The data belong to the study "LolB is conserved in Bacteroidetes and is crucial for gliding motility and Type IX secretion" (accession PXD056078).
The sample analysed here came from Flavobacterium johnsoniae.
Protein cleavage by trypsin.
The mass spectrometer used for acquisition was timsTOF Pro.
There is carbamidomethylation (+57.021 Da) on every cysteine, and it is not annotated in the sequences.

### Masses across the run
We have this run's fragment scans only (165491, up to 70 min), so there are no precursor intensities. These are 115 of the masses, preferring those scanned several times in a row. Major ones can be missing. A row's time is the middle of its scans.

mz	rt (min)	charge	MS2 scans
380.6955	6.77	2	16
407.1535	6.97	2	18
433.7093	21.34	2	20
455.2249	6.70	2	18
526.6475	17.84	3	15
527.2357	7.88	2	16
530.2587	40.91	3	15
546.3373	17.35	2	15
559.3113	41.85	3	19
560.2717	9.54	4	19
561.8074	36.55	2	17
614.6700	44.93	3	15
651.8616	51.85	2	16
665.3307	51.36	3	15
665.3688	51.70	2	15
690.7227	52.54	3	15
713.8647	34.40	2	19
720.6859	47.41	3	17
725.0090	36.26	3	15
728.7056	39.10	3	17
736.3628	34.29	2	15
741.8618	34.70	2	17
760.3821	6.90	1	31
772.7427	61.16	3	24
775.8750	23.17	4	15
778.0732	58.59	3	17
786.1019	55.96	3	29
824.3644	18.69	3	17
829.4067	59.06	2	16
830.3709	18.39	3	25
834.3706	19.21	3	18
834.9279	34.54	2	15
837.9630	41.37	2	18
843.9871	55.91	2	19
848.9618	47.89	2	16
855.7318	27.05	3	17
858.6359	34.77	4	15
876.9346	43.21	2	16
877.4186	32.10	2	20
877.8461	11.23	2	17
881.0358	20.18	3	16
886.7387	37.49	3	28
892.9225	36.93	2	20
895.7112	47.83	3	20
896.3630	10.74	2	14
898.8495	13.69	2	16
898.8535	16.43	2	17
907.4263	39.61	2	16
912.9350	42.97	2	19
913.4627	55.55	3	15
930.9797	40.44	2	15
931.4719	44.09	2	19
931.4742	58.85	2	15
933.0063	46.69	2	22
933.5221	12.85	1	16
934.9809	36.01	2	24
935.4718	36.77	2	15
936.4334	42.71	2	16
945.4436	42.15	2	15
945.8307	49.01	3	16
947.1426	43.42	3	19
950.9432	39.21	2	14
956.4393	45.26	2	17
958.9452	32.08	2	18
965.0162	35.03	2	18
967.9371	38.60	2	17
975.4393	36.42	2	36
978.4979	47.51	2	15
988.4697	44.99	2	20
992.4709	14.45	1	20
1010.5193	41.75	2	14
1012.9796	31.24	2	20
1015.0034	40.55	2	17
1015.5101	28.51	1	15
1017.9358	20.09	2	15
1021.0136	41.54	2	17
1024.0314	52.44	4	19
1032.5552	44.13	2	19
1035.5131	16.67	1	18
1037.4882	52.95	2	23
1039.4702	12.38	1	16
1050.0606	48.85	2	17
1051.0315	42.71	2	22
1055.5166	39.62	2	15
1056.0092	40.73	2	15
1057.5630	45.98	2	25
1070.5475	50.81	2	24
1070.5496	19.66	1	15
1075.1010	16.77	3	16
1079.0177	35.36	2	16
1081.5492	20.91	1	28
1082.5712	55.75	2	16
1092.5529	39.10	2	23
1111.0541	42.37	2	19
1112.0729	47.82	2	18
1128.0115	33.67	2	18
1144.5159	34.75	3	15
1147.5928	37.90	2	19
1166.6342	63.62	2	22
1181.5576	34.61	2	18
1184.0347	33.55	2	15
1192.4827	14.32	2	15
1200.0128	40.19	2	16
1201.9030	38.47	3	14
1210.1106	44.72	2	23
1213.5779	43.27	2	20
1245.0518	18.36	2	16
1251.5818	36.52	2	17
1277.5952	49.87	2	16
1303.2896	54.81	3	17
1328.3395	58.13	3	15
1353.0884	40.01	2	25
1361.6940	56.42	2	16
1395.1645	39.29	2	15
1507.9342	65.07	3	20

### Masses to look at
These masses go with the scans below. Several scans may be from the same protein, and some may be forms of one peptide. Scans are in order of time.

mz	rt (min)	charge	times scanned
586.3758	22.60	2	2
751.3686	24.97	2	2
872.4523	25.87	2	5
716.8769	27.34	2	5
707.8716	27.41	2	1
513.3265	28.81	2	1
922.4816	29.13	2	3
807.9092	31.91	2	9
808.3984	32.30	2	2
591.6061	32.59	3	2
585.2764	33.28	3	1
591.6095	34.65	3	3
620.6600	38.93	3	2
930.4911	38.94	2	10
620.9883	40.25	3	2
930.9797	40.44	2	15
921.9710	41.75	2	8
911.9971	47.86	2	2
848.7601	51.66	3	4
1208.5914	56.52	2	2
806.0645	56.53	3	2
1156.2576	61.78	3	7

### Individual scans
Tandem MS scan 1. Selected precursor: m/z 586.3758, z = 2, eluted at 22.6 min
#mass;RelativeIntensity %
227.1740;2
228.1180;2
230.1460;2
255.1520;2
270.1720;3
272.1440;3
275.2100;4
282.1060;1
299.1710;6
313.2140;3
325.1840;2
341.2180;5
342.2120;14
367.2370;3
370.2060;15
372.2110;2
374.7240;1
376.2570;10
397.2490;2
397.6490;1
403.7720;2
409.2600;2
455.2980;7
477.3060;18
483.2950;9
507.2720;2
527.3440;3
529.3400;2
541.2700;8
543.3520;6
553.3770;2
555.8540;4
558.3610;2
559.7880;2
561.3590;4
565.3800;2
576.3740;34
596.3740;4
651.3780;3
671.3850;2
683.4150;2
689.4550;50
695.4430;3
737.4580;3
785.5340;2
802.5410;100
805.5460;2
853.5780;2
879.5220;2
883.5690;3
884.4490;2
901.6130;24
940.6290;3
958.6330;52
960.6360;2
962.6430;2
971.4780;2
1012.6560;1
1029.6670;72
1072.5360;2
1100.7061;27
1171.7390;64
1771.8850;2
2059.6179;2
Fragment annotation: 275.2100: y2, 376.2570: y3, 477.3060: y4, 576.3740: y5, 689.4550: y6, 802.5410: y7, 901.6130: y8, 958.6330: y9, 1029.6670: y10, 1100.7061: y11, 370.2060: b5, 483.2950: b6, 596.3740: b7, 695.4430: b8, 558.3610: y5-H2O, 940.6290: y9-H2O, 1012.6560: y10-NH3, 879.5220: b10-H2O, 342.2120: a5, 455.2980: a6, 1171.7390: parent, 227.1740: internal II, 299.1710: internal AAGV, 341.2180: internal AGVI
Best hit: AAAGVIIVTTKK (99%)
From: TonB-linked outer membrane protein, SusC/RagA family (SAMN05444388_101374, A0A1M5GE35)

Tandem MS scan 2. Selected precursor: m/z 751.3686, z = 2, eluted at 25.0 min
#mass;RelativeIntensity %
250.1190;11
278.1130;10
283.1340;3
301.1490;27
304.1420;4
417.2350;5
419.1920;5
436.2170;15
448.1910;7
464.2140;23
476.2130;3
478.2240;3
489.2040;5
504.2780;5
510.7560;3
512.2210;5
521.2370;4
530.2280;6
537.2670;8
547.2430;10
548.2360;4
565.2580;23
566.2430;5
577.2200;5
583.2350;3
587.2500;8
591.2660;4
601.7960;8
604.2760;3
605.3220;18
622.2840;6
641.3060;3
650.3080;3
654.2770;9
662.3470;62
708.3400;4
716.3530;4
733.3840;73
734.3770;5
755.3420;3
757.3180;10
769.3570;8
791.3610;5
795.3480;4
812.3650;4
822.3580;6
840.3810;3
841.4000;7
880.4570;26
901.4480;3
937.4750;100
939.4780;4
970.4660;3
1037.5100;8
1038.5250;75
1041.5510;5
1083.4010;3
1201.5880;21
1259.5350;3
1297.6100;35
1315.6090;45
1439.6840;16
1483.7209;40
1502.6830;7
Fragment annotation: 504.2780: y5, 605.3220: y6, 662.3470: y7, 733.3840: y8, 880.4570: y9, 937.4750: y10, 1038.5250: y11, 1201.5880: y12, 1315.6090: y13, 301.1490: b3, 464.2140: b4, 565.2580: b5, 622.2840: b6, 769.3570: b7, 840.3810: b8, 716.3530: y8-NH3, 510.7560: y11-H2O++, 1297.6100: y13-H2O, 547.2430: b5-H2O, 548.2360: b5-NH3, 604.2760: b6-H2O, 436.2170: a4, 537.2670: a5, 250.1190: internal NY-CO, 278.1130: internal NY
Best hit: SVNYTGFAGTSQAAK (99%)
From: TonB-linked outer membrane protein, SusC/RagA family (SAMN05444388_101374, A0A1M5GE35)

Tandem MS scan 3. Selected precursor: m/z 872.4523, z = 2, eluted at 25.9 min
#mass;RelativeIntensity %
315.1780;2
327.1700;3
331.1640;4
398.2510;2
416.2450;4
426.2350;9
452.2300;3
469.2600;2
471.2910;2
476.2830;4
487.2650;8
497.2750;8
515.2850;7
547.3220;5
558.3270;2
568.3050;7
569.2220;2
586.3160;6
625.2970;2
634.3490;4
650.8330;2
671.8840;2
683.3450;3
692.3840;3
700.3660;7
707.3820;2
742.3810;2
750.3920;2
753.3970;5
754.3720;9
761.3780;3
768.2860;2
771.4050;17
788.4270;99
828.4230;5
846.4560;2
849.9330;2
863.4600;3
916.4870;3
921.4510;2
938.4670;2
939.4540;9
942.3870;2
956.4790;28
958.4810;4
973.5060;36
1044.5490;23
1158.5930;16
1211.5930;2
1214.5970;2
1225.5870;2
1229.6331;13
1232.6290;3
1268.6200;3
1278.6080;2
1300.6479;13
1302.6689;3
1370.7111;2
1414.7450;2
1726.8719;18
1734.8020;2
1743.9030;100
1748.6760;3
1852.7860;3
Fragment annotation: 476.2830: y4, 547.3220: y5, 634.3490: y6, 788.4270: y8, 916.4870: y9, 973.5060: y10, 487.2650: y10++, 1044.5490: y11, 1158.5930: y12, 1229.6331: y13, 1300.6479: y14, 650.8330: y14++, 707.3820: y15++, 331.1640: b4, 515.2850: b6, 586.3160: b7, 700.3660: b8, 771.4050: b9, 828.4230: b10, 956.4790: b11, 1268.6200: b15, 1211.5930: y13-H2O, 742.3810: y16-NH3++, 426.2350: b5-H2O, 497.2750: b6-H2O, 568.3050: b7-H2O, 683.3450: b8-NH3, 753.3970: b9-H2O, 754.3720: b9-NH3, 938.4670: b11-H2O, 939.4540: b11-NH3, 558.3270: a7, 863.4600: parent-H2O++, 1743.9030: parent
Best hit: SGVSIAANAGQPGSASTIR (99%)
From: TonB-linked outer membrane protein, SusC/RagA family (SAMN05444388_101374, A0A1M5GE35)

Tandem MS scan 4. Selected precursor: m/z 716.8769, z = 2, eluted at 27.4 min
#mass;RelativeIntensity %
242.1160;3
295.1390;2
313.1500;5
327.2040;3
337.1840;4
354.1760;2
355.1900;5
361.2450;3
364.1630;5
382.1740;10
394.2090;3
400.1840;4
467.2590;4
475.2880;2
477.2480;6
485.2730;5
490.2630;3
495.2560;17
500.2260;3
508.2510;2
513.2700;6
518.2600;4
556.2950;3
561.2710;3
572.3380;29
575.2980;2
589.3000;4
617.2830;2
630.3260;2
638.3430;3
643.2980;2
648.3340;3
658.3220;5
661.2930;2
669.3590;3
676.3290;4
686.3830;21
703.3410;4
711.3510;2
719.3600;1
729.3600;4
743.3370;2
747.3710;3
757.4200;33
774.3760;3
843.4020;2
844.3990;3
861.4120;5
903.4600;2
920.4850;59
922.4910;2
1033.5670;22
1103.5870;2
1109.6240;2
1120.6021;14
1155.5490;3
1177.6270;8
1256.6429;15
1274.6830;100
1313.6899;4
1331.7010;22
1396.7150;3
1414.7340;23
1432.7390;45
Fragment annotation: 361.2450: y3, 475.2880: y4, 572.3380: y5, 686.3830: y6, 757.4200: y7, 920.4850: y8, 1033.5670: y9, 1120.6021: y10, 1177.6270: y11, 1274.6830: y12, 1331.7010: y13, 313.1500: b4, 400.1840: b5, 513.2700: b6, 676.3290: b7, 747.3710: b8, 861.4120: b9, 669.3590: y6-NH3, 903.4600: y8-NH3, 1103.5870: y10-NH3, 1313.6899: y13-H2O, 295.1390: b4-H2O, 382.1740: b5-H2O, 495.2560: b6-H2O, 658.3220: b7-H2O, 729.3600: b8-H2O, 843.4020: b9-H2O, 1155.5490: b12-H2O, 485.2730: a6, 648.3340: a7, 1432.7390: parent, 242.1160: internal PGS, 518.2600: internal PGSIY, 589.3000: internal PGSIYA
Best hit: TGPGSIYANPNTLK (99%)
From: TonB-linked outer membrane protein, SusC/RagA family (SAMN05444388_101374, A0A1M5GE35)

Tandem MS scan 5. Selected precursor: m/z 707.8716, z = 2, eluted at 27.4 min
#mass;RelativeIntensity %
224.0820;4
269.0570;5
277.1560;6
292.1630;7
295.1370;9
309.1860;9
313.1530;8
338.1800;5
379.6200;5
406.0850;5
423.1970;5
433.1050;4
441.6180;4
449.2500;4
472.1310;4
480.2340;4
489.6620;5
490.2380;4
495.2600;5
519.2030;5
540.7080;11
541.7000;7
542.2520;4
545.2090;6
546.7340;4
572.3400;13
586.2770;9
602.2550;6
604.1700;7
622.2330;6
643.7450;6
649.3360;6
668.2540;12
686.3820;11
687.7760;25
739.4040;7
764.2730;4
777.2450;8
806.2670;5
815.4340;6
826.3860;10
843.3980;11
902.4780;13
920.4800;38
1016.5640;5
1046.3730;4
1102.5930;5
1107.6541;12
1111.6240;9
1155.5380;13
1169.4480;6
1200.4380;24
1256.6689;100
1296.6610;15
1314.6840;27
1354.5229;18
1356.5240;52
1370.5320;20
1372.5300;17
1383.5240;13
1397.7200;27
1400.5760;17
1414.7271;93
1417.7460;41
Fragment annotation: 572.3400: y5, 686.3820: y6, 920.4800: y8, 1102.5930: y10, 1256.6689: y12, 313.1530: b4, 495.2600: b6, 843.3980: b9, 1155.5380: b12, 739.4040: y7-H2O, 902.4780: y8-H2O, 1296.6610: y13-NH3, 295.1370: b4-H2O, 826.3860: b9-NH3, 1414.7271: parent
Best hit: TGPGS[-18.0106]IYANPNTLK (35%)
From: TonB-linked outer membrane protein, SusC/RagA family (SAMN05444388_101374, A0A1M5GE35), if the peptide is right

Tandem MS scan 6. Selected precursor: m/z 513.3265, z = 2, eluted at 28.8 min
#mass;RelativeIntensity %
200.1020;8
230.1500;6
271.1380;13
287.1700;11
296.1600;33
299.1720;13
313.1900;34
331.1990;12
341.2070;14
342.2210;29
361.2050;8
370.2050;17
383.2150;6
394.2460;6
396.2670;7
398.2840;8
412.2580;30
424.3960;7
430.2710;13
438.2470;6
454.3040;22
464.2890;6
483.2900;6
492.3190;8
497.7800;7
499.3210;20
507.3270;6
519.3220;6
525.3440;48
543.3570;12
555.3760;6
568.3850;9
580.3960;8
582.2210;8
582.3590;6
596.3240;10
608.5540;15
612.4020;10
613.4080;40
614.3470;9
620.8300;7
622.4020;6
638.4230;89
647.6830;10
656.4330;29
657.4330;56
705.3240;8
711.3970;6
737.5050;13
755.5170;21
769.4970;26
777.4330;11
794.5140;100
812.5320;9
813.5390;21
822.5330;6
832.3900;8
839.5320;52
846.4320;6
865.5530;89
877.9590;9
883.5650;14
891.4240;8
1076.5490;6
Compared with scan 1, the neutral mass is about 146.10 Da lighter. Recurring here: scan 1's b5 and b6. Moved by the same mass: scan 1's y4 to 331.1990 (y3 here), y5 to 430.2710 (y4 here), y6 to 543.3570 (y5 here), y7 to 656.4330 (y6 here), y8 to 755.5170 (y7 here).
Fragment annotation: 230.1500: y2, 331.1990: y3, 430.2710: y4, 543.3570: y5, 656.4330: y6, 755.5170: y7, 812.5320: y8, 883.5650: y9, 271.1380: b4, 370.2050: b5, 483.2900: b6, 313.1900: y3-H2O, 412.2580: y4-H2O, 525.3440: y5-H2O, 638.4230: y6-H2O, 737.5050: y7-H2O, 794.5140: y8-H2O, 865.5530: y9-H2O, 200.1020: internal AAG, 299.1720: internal AAGV
Best hit: AAAGVIIVTT[-18.0106]K (65%) / AAAGVIIVT[-18.0106]TK (25%)
From: TonB-linked outer membrane protein, SusC/RagA family (SAMN05444388_101374, A0A1M5GE35)

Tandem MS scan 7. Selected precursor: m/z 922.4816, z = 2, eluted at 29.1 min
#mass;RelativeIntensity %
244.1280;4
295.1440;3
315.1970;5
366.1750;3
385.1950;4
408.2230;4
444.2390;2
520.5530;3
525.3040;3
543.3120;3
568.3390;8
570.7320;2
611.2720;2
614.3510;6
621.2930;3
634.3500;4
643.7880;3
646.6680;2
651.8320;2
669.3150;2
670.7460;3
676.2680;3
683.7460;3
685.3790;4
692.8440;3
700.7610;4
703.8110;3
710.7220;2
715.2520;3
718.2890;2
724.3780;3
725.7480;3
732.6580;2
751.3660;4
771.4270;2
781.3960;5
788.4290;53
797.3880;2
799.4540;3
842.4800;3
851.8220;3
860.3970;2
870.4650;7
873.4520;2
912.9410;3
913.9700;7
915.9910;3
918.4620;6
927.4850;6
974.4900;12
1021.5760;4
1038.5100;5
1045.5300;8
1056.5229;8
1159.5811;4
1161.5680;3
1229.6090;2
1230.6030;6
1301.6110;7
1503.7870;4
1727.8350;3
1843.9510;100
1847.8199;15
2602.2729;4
Compared with scan 3, this peptide measures about 100.06 Da heavier. The peaks in common include that scan's y6 and y8. Shifted by that mass: that scan's b11 to 1056.5229 (b12 here).
Fragment annotation: 634.3500: y6, 788.4290: y8, 974.4900: y10, 1045.5300: y11, 1159.5811: y12, 1230.6030: y13, 244.1280: b3, 543.3120: b6, 614.3510: b7, 685.3790: b8, 870.4650: b10, 927.4850: b11, 1056.5229: b12, 1727.8350: y19-NH3, 525.3040: b6-H2O, 1038.5100: b12-H2O, 913.9700: parent-NH3++, 1843.9510: parent
Best hit: VSGVSIAANAGQ[+0.9840]PGSASTIR (90%)
From: TonB-linked outer membrane protein, SusC/RagA family (SAMN05444388_101374, A0A1M5GE35)

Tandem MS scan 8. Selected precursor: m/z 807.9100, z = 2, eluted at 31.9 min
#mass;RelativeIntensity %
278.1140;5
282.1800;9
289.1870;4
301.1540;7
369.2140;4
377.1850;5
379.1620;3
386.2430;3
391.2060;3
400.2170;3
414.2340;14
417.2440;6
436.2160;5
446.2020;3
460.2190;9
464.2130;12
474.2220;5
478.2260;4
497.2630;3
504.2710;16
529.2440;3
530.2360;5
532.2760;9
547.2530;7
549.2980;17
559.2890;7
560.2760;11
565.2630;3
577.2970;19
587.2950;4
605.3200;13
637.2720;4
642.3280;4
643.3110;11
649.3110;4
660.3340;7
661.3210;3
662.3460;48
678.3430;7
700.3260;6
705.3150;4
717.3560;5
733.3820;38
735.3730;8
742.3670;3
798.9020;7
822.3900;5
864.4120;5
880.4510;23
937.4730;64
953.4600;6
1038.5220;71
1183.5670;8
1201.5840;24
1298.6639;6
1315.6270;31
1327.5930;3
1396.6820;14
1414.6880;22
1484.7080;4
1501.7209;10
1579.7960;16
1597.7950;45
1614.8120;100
Compared with scan 2, this peptide measures about 113.08 Da heavier. Shared peaks include that scan's y6, y7, y8, y9, y10, y11, y12 and y13. Shifted by that mass: that scan's b3 to 414.2340 (b4 here), b4 to 577.2970 (b5 here), b5 to 678.3430 (b6 here), b6 to 735.3730 (b7 here), b8 to 953.4600 (b9 here).
Fragment annotation: 289.1870: y3, 417.2440: y4, 504.2710: y5, 605.3200: y6, 662.3460: y7, 733.3820: y8, 880.4510: y9, 937.4730: y10, 1038.5220: y11, 1201.5840: y12, 1315.6270: y13, 1414.6880: y14, 1501.7209: y15, 414.2340: b4, 577.2970: b5, 678.3430: b6, 735.3730: b7, 953.4600: b9, 400.2170: y4-NH3, 1183.5670: y12-H2O, 649.3110: y13-H2O++, 1396.6820: y14-H2O, 1484.7080: y15-NH3, 742.3670: y15-H2O++, 282.1800: b3-H2O, 559.2890: b5-H2O, 560.2760: b5-NH3, 660.3340: b6-H2O, 661.3210: b6-NH3, 717.3560: b7-H2O, 549.2980: a5, 798.9020: parent-H2O++, 1614.8120: parent, 278.1140: internal NY, 379.1620: internal NYT, 464.2130: internal SVNY, 478.2260: internal VNYT
Best hit: ISVNYTGFAGTSQAAK (99%)
From: TonB-linked outer membrane protein, SusC/RagA family (SAMN05444388_101374, A0A1M5GE35)

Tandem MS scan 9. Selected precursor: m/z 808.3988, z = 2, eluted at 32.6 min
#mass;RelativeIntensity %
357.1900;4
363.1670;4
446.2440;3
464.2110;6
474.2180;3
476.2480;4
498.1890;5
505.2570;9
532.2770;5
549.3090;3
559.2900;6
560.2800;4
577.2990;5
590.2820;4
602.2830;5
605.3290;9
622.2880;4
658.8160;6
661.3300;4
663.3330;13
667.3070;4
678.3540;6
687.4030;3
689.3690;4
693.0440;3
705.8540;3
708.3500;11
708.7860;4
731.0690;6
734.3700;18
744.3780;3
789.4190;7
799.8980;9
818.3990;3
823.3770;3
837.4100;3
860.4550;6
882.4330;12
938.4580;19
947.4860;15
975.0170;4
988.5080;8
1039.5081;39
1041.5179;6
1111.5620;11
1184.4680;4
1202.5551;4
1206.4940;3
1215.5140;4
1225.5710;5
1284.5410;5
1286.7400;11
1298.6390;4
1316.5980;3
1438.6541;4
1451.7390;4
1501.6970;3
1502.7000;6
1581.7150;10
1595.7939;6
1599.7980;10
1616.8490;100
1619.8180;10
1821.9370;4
Against scan 8, this peptide measures about 0.98 Da heavier. Recurring here: scan 8's b5 and b6. Moved by the same mass: scan 8's y5 to 505.2570, y7 to 663.3330, y8 to 734.3700, y10 to 938.4580, y11 to 1039.5081.
Fragment annotation: 505.2570: y5, 663.3330: y7, 734.3700: y8, 938.4580: y10, 1039.5081: y11, 1202.5551: y12, 1316.5980: y13, 658.8160: y13++, 708.3500: y14++, 1502.7000: y15, 577.2990: b5, 678.3540: b6, 882.4330: b8, 1111.5620: b11, 559.2900: b5-H2O, 560.2800: b5-NH3, 661.3300: b6-NH3, 799.8980: parent-NH3++
Best hit: ISVNYTGFAGTSQ[+0.9840]AAK (90%)
From: TonB-linked outer membrane protein, SusC/RagA family (SAMN05444388_101374, A0A1M5GE35)

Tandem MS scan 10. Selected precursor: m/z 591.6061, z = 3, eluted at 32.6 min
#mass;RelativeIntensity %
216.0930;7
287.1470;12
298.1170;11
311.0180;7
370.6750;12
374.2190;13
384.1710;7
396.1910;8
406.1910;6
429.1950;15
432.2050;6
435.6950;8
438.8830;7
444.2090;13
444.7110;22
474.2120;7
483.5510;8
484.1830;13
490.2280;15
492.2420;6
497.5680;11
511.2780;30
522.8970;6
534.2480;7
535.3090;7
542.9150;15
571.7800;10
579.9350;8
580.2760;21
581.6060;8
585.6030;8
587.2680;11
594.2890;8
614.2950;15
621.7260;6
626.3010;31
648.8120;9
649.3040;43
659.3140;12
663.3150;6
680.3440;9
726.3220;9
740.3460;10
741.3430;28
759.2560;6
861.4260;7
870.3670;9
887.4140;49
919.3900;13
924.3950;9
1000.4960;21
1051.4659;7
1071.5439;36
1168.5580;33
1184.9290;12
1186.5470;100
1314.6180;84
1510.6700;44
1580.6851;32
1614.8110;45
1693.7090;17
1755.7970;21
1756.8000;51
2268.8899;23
Fragment annotation: 374.2190: y3, 511.2780: y4, 626.3010: y5, 740.3460: y6, 370.6750: y6++, 887.4140: y7, 444.2090: y7++, 1000.4960: y8, 1071.5439: y9, 1186.5470: y10, 1314.6180: y11, 587.2680: b5, 435.6950: y7-NH3++, 492.2420: y8-NH3++, 1168.5580: y10-H2O, 648.8120: y11-H2O++, 649.3040: y11-NH3++, 1580.6851: b14-H2O, 585.6030: parent-H2O+++, 490.2280: internal IFNN[+0.9840]
Best hit: GTNWQDAIFNN[+0.9840]HAQR (98%)
From: TonB-linked outer membrane protein, SusC/RagA family (SAMN05444388_101374, A0A1M5GE35)

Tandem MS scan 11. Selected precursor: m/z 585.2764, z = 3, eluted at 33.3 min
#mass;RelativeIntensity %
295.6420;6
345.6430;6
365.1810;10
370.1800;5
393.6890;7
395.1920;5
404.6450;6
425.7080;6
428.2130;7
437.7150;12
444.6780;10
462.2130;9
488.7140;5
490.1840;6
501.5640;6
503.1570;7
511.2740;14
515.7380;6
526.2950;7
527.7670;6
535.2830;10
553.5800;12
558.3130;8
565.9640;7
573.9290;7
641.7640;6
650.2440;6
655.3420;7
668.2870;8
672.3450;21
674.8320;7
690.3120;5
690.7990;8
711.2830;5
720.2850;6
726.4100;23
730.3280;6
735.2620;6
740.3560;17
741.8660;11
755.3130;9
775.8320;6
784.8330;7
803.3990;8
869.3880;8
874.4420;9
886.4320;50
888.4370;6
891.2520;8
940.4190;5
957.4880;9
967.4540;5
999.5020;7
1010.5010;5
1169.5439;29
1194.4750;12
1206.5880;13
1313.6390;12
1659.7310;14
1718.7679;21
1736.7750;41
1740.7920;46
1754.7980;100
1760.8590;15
Fragment annotation: 511.2740: y4, 370.1800: y6++, 886.4320: y7, 999.5020: y8, 1313.6390: y11, 755.3130: b7, 690.7990: b12++, 869.3880: y7-NH3
Best hit: GT[-18.0106]NWQDAIFNNHAQR (35%)
From: TonB-linked outer membrane protein, SusC/RagA family (SAMN05444388_101374, A0A1M5GE35), if the peptide is right

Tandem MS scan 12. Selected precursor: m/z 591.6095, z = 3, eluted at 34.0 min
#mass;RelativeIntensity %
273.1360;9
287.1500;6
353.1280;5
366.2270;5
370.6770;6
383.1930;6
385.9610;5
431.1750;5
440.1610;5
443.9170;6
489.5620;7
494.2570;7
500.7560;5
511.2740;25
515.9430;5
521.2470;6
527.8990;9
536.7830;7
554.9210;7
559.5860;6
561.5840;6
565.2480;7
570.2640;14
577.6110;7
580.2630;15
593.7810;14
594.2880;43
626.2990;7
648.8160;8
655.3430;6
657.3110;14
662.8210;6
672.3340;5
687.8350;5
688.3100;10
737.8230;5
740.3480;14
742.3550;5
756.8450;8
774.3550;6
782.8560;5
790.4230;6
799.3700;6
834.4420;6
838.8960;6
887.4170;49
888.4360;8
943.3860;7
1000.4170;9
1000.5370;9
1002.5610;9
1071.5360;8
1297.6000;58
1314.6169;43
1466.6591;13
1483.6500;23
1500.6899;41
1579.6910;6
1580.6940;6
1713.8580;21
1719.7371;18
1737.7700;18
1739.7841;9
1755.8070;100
The same precursor as scan 10. Recurring here: scan 10's y4, y5, y6, y6++, y7, y9 and y11.
Fragment annotation: 511.2740: y4, 626.2990: y5, 740.3480: y6, 370.6770: y6++, 887.4170: y7, 500.7560: y8++, 1071.5360: y9, 593.7810: y10++, 1314.6169: y11, 1500.6899: y12, 1297.6000: y11-NH3, 648.8160: y11-H2O++, 1483.6500: y12-NH3, 799.3700: y13-NH3++, 1580.6940: b14-H2O
Best hit: GTNWQDAIFNN[+0.9840]HAQR (95%)
From: TonB-linked outer membrane protein, SusC/RagA family (SAMN05444388_101374, A0A1M5GE35)

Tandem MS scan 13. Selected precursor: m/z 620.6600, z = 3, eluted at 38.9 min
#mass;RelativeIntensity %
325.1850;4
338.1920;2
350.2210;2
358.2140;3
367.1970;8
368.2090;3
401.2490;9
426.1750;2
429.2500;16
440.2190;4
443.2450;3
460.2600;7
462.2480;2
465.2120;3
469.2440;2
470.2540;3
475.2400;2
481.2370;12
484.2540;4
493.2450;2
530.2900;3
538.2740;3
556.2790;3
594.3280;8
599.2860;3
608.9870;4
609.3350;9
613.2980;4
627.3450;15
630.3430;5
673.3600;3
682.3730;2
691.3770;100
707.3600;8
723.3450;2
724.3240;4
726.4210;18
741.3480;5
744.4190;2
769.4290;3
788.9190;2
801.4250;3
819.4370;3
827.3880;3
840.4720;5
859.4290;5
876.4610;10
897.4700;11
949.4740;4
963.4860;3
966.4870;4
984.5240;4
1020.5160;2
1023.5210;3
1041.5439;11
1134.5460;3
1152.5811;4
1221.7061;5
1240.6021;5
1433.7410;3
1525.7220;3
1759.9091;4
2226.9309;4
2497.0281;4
Fragment annotation: 367.1970: y3, 481.2370: y4, 594.3280: y5, 691.3770: y6, 819.4370: y7, 876.4610: y8, 963.4860: y9, 1020.5160: y10, 1134.5460: y11, 429.2500: b4, 627.3450: b6, 726.4210: b7, 840.4720: b8, 897.4700: b9, 984.5240: b10, 1041.5439: b11, 859.4290: y8-NH3, 707.3600: y14-H2O++, 609.3350: b6-H2O, 966.4870: b10-H2O, 1023.5210: b11-H2O, 1152.5811: b12-NH3, 325.1850: internal PIN, 358.2140: internal PLF, 469.2440: internal PTVNG
Best hit: APLFPTVNGSGQPINYGK (99%)
From: TonB-linked outer membrane protein, SusC/RagA family (SAMN05444388_101374, A0A1M5GE35)

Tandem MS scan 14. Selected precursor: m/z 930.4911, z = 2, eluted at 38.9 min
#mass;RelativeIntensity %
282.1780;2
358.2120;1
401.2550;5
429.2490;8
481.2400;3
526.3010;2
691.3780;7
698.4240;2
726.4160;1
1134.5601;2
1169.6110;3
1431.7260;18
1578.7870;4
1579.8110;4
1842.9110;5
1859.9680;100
Same neutral mass as scan 13, in a different charge state and at about the same time. Shared peaks include that scan's b4, b7, y4, y6 and y11.
Fragment annotation: 481.2400: y4, 691.3780: y6, 1134.5601: y11, 1431.7260: y14, 1578.7870: y15, 282.1780: b3, 429.2490: b4, 526.3010: b5, 726.4160: b7, 401.2550: a4, 698.4240: a7, 1859.9680: parent, 358.2120: internal PLF
Best hit: APLFPTVNGSGQPINYGK (90%)
From: TonB-linked outer membrane protein, SusC/RagA family (SAMN05444388_101374, A0A1M5GE35)

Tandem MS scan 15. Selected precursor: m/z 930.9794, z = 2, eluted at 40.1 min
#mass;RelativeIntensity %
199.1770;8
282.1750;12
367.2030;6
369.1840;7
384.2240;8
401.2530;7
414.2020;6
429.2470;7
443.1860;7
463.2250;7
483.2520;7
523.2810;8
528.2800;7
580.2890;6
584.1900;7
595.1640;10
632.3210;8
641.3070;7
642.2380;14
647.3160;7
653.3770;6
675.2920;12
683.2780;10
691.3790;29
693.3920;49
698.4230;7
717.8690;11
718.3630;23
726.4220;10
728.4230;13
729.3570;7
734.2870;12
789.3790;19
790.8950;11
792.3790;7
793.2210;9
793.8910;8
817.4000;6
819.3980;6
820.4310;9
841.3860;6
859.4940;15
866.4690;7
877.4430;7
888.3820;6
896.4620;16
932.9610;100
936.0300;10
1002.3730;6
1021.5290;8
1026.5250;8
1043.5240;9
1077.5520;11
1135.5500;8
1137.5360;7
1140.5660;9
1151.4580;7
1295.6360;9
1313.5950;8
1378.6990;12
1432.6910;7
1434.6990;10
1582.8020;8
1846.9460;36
Against scan 14, the neutral mass is about 0.98 Da heavier. Recurring here: scan 14's b4, b7 and y6. Shifted by that mass: that scan's y11 to 1135.5500, y14 to 1432.6910.
Fragment annotation: 367.2030: y3, 691.3790: y6, 820.4310: y7, 877.4430: y8, 1135.5500: y11, 1432.6910: y14, 429.2470: b4, 726.4220: b7, 401.2530: a4, 698.4230: a7
Best hit: APLFPTVNGSGQ[+0.9840]PINYGK (55%) / APLFPTVN[+0.9840]GSGQPINYGK (10%)
From: TonB-linked outer membrane protein, SusC/RagA family (SAMN05444388_101374, A0A1M5GE35), if the peptide is right

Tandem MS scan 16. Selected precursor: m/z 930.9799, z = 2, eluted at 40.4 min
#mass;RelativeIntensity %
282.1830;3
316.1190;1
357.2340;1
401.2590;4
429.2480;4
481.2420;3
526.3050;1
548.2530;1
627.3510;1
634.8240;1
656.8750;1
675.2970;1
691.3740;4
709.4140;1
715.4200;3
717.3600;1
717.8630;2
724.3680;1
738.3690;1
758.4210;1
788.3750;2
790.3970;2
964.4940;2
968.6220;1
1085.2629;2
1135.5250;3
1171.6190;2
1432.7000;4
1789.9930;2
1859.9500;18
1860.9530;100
Compared with scan 14, this peptide measures about 0.98 Da heavier. Recurring here: that scan's b3, b4, b5, y4 and y6. Moved by the same mass: scan 14's y11 to 1135.5250, y14 to 1432.7000.
Fragment annotation: 481.2420: y4, 691.3740: y6, 1135.5250: y11, 1432.7000: y14, 790.3970: y15++, 282.1830: b3, 429.2480: b4, 526.3050: b5, 627.3510: b6, 1860.9530: parent
Best hit: APLFPTVN[+0.9840]GSGQPINYGK (75%) / APLFPTVNGSGQ[+0.9840]PINYGK (10%)
From: TonB-linked outer membrane protein, SusC/RagA family (SAMN05444388_101374, A0A1M5GE35)

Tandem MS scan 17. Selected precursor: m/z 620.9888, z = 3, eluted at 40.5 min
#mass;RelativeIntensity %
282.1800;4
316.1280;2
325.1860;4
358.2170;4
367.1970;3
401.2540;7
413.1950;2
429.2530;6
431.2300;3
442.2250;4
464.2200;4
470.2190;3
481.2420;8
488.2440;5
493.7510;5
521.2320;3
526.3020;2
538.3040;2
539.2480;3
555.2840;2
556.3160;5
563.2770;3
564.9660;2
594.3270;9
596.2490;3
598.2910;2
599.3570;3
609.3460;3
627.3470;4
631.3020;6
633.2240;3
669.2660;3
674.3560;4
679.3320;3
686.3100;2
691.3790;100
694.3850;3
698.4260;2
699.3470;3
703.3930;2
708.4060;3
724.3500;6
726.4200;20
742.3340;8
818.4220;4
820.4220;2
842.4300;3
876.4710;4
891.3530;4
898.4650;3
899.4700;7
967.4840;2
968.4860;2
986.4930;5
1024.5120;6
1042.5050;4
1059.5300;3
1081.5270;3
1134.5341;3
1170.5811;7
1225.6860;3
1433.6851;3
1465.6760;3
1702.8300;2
Compared with scan 14, the neutral mass is about 0.98 Da heavier. Shared peaks include scan 14's b3, b4, b5, b7, y4 and y6.
Fragment annotation: 367.1970: y3, 481.2420: y4, 594.3270: y5, 691.3790: y6, 876.4710: y8, 282.1800: b3, 429.2530: b4, 526.3020: b5, 627.3470: b6, 726.4200: b7, 898.4650: b9, 1042.5050: b11, 1170.5811: b12, 464.2200: y4-NH3, 674.3560: y6-NH3, 609.3460: b6-H2O, 708.4060: b7-H2O, 967.4840: b10-H2O, 968.4860: b10-NH3, 1024.5120: b11-H2O, 401.2540: a4, 599.3570: a6, 698.4260: a7, 325.1860: internal PIN, 556.3160: internal PLFPT
Best hit: APLFPTVN[+0.9840]GSGQPINYGK (95%)
From: TonB-linked outer membrane protein, SusC/RagA family (SAMN05444388_101374, A0A1M5GE35)

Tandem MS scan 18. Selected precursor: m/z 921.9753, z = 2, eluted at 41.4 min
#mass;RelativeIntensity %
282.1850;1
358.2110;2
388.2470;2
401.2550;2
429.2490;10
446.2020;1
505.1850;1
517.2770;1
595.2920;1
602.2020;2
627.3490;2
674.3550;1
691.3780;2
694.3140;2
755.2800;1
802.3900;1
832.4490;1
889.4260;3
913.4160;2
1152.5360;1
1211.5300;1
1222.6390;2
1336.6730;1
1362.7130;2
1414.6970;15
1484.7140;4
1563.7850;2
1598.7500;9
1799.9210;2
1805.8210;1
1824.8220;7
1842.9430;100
Fragment annotation: 691.3780: y6, 1414.6970: y14, 282.1850: b3, 429.2490: b4, 627.3490: b6, 1362.7130: b14, 674.3550: y6-NH3, 401.2550: a4, 1842.9430: parent
Best hit: APLFPTVN[-17.0265]GSGQPINYGK (20%) / APLFPTVNGSGQ[-17.0265]PINYGK (10%)
From: TonB-linked outer membrane protein, SusC/RagA family (SAMN05444388_101374, A0A1M5GE35), if the peptide is right

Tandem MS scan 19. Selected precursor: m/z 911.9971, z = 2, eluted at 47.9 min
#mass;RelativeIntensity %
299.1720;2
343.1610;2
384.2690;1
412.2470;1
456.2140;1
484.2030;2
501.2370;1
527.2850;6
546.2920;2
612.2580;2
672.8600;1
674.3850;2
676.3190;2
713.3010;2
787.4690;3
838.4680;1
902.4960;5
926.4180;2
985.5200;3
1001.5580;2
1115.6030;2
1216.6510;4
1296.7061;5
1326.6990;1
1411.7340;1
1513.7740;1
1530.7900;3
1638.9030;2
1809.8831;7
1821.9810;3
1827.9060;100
Fragment annotation: 676.3190: y6, 985.5200: y9, 1296.7061: y12, 1411.7340: y13, 299.1720: b3, 527.2850: b5, 838.4680: b8
Best hit: AINLDPLTPVIETDPSK (90%)
From: TonB-linked outer membrane protein, SusC/RagA family (SAMN05444388_101374, A0A1M5GE35)

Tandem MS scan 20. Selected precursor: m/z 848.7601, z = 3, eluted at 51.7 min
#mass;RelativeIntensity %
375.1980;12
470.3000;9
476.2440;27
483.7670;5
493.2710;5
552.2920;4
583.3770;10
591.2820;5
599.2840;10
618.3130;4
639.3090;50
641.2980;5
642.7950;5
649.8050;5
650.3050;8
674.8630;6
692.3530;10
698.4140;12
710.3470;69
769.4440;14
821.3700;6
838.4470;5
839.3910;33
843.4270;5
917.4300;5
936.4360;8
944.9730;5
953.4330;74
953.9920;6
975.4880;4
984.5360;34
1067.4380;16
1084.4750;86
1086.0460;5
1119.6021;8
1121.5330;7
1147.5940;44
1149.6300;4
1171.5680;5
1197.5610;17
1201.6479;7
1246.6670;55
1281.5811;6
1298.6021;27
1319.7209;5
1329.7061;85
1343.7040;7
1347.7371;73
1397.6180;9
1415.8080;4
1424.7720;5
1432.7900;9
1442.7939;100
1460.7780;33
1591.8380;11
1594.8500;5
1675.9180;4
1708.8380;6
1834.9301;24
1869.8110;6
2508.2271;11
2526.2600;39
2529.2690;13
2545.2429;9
Fragment annotation: 375.1980: y4, 476.2440: y5, 639.3090: y6, 710.3470: y7, 839.3910: y8, 953.4330: y9, 1084.4750: y10, 1197.5610: y11, 599.2840: y11++, 1298.6021: y12, 649.8050: y12++, 470.3000: b4, 583.3770: b5, 698.4140: b6, 769.4440: b7, 984.5360: b9, 1147.5940: b10, 1246.6670: b11, 1460.7780: b13, 1591.8380: b14, 1834.9301: b16, 821.3700: y8-H2O, 1067.4380: y10-NH3, 1281.5811: y12-NH3, 641.2980: y12-NH3++, 483.7670: b9-H2O++, 1329.7061: b12-H2O, 1442.7939: b13-H2O, 944.9730: b17-NH3++, 1119.6021: a10
Best hit: KIDLLDASQYVTIMNEAYTNGGK (99%)
From: TonB-linked outer membrane protein, SusC/RagA family (SAMN05444388_101374, A0A1M5GE35)

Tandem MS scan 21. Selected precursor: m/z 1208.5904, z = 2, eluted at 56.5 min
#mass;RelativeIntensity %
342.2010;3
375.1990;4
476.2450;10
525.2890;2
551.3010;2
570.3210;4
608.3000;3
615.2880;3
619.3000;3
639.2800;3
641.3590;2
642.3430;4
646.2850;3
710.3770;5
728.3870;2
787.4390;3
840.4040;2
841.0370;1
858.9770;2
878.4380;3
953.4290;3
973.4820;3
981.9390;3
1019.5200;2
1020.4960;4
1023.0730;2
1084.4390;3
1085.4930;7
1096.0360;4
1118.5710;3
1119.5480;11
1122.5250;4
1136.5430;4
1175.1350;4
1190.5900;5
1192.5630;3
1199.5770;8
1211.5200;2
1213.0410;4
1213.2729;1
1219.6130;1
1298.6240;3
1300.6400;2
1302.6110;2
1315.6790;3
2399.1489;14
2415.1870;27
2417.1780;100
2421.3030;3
Relative to scan 20, this peptide measures about 128.09 Da lighter. Shared peaks include scan 20's y4, y5, y9 and y12. Moved by the same mass: that scan's b4 to 342.2010 (b3 here), b6 to 570.3210 (b5 here), b7 to 641.3590 (b6 here), b10 to 1019.5200 (b9 here), b11 to 1118.5710 (b10 here).
Fragment annotation: 375.1990: y4, 476.2450: y5, 953.4290: y9, 1298.6240: y12, 342.2010: b3, 570.3210: b5, 641.3590: b6, 728.3870: b7, 1019.5200: b9, 1118.5710: b10, 1219.6130: b11, 710.3770: b7-H2O, 1315.6790: b12-NH3, 1199.5770: parent-H2O++
Best hit: IDLLDASQYVTIMNEAYTNGGK (90%)
From: TonB-linked outer membrane protein, SusC/RagA family (SAMN05444388_101374, A0A1M5GE35)

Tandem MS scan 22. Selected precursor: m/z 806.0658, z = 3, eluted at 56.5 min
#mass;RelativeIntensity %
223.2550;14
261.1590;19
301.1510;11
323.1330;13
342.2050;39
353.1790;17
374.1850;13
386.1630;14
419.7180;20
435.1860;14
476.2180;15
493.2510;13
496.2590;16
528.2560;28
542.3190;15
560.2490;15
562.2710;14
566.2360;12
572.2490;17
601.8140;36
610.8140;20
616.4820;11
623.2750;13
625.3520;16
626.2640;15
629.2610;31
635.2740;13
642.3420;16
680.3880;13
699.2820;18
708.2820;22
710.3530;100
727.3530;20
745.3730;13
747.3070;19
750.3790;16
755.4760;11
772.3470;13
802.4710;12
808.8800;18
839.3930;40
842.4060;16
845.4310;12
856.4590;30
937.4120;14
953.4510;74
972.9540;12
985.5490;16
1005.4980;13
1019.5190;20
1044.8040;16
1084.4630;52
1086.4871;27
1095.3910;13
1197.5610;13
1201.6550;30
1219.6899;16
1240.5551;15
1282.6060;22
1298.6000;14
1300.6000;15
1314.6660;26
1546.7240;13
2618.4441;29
The same neutral mass as scan 21, in a different charge state and at about the same time. Shared peaks include that scan's b3, b9, y9 and y12.
Fragment annotation: 261.1590: y3, 710.3530: y7, 839.3930: y8, 953.4510: y9, 1084.4630: y10, 1197.5610: y11, 1298.6000: y12, 342.2050: b3, 856.4590: b8, 1019.5190: b9, 772.3470: y14-NH3++, 972.9540: y18-NH3++
Best hit: IDLLDASQYVTIMNEAYTNGGK (90%)
From: TonB-linked outer membrane protein, SusC/RagA family (SAMN05444388_101374, A0A1M5GE35)

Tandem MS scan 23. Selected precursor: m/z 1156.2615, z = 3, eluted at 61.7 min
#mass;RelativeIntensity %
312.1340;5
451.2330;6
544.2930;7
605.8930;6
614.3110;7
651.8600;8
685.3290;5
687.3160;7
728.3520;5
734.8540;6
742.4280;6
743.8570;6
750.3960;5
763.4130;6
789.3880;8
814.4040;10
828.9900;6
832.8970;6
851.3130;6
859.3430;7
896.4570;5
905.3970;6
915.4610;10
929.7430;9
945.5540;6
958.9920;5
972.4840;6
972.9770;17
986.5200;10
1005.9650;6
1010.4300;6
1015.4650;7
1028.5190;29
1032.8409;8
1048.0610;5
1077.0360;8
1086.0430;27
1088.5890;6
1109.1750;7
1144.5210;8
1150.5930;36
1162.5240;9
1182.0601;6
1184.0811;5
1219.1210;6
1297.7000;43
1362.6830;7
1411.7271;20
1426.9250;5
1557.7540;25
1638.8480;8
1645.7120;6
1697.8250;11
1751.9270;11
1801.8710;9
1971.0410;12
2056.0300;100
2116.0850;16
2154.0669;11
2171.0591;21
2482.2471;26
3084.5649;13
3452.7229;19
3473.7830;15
Against scan 19, this peptide measures about 1643.78 Da heavier. The peaks in common include that scan's y13. Moved by the same mass: that scan's b5 to 2171.0591 (b22 here), b8 to 2482.2471 (b25 here).
Fragment annotation: 789.3880: y7, 1411.7271: y13, 1638.8480: y15, 1751.9270: y16, 1015.4650: b10, 1162.5240: b11, 1557.7540: b16, 2056.0300: b21, 2171.0591: b22, 2482.2471: b25, 1144.5210: b11-H2O, 1697.8250: b18-H2O, 2154.0669: b22-NH3, 1150.5930: parent-NH3+++
Best hit: TIGIGNTNDEFGGPLASAINLDPLTPVIETDPSK (90%)
From: TonB-linked outer membrane protein, SusC/RagA family (SAMN05444388_101374, A0A1M5GE35)

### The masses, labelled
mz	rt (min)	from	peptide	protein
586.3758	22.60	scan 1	AAAGVIIVTTKK	TonB-linked outer membrane protein, SusC/RagA family (A0A1M5GE35)
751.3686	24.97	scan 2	SVNYTGFAGTSQAAK	TonB-linked outer membrane protein, SusC/RagA family (A0A1M5GE35)
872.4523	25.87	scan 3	SGVSIAANAGQPGSASTIR	TonB-linked outer membrane protein, SusC/RagA family (A0A1M5GE35)
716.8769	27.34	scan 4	TGPGSIYANPNTLK	TonB-linked outer membrane protein, SusC/RagA family (A0A1M5GE35)
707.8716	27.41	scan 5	TGPGS[-18.0106]IYANPNTLK (only a guess)	TonB-linked outer membrane protein, SusC/RagA family (A0A1M5GE35), if the peptide is right
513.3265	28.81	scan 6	AAAGVIIVTT[-18.0106]K (site uncertain)	TonB-linked outer membrane protein, SusC/RagA family (A0A1M5GE35)
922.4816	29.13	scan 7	VSGVSIAANAGQ[+0.9840]PGSASTIR	TonB-linked outer membrane protein, SusC/RagA family (A0A1M5GE35)
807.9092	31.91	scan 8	ISVNYTGFAGTSQAAK	TonB-linked outer membrane protein, SusC/RagA family (A0A1M5GE35)
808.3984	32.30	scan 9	ISVNYTGFAGTSQ[+0.9840]AAK	TonB-linked outer membrane protein, SusC/RagA family (A0A1M5GE35)
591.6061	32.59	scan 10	GTNWQDAIFNN[+0.9840]HAQR	TonB-linked outer membrane protein, SusC/RagA family (A0A1M5GE35)
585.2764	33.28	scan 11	GT[-18.0106]NWQDAIFNNHAQR (only a guess)	TonB-linked outer membrane protein, SusC/RagA family (A0A1M5GE35), if the peptide is right
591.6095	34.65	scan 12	GTNWQDAIFNN[+0.9840]HAQR	TonB-linked outer membrane protein, SusC/RagA family (A0A1M5GE35)
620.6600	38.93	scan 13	APLFPTVNGSGQPINYGK	TonB-linked outer membrane protein, SusC/RagA family (A0A1M5GE35)
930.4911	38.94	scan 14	APLFPTVNGSGQPINYGK	TonB-linked outer membrane protein, SusC/RagA family (A0A1M5GE35)
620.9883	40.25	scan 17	APLFPTVN[+0.9840]GSGQPINYGK	TonB-linked outer membrane protein, SusC/RagA family (A0A1M5GE35)
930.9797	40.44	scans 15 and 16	APLFPTVN[+0.9840]GSGQPINYGK (site uncertain)	TonB-linked outer membrane protein, SusC/RagA family (A0A1M5GE35)
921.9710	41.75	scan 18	APLFPTVN[-17.0265]GSGQPINYGK (only a guess)	TonB-linked outer membrane protein, SusC/RagA family (A0A1M5GE35), if the peptide is right
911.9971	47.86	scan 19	AINLDPLTPVIETDPSK	TonB-linked outer membrane protein, SusC/RagA family (A0A1M5GE35)
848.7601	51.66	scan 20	KIDLLDASQYVTIMNEAYTNGGK	TonB-linked outer membrane protein, SusC/RagA family (A0A1M5GE35)
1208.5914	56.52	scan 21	IDLLDASQYVTIMNEAYTNGGK	TonB-linked outer membrane protein, SusC/RagA family (A0A1M5GE35)
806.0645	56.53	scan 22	IDLLDASQYVTIMNEAYTNGGK	TonB-linked outer membrane protein, SusC/RagA family (A0A1M5GE35)
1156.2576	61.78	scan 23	TIGIGNTNDEFGGPLASAINLDPLTPVIETDPSK	TonB-linked outer membrane protein, SusC/RagA family (A0A1M5GE35)

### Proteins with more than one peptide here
- Scans 1, 2, 3, 4, 6, 7, 8, 9, 10, 12, 13, 14, 16, 17, 19, 20, 21, 22 and 23: 13 peptides of TonB-linked outer membrane protein, SusC/RagA family (SAMN05444388_101374, A0A1M5GE35). These scans cover residues 146-165, 218-229, 235-306 and 372-419 of its 1049 residues. Scans 5, 11, 15 and 18 may belong here too.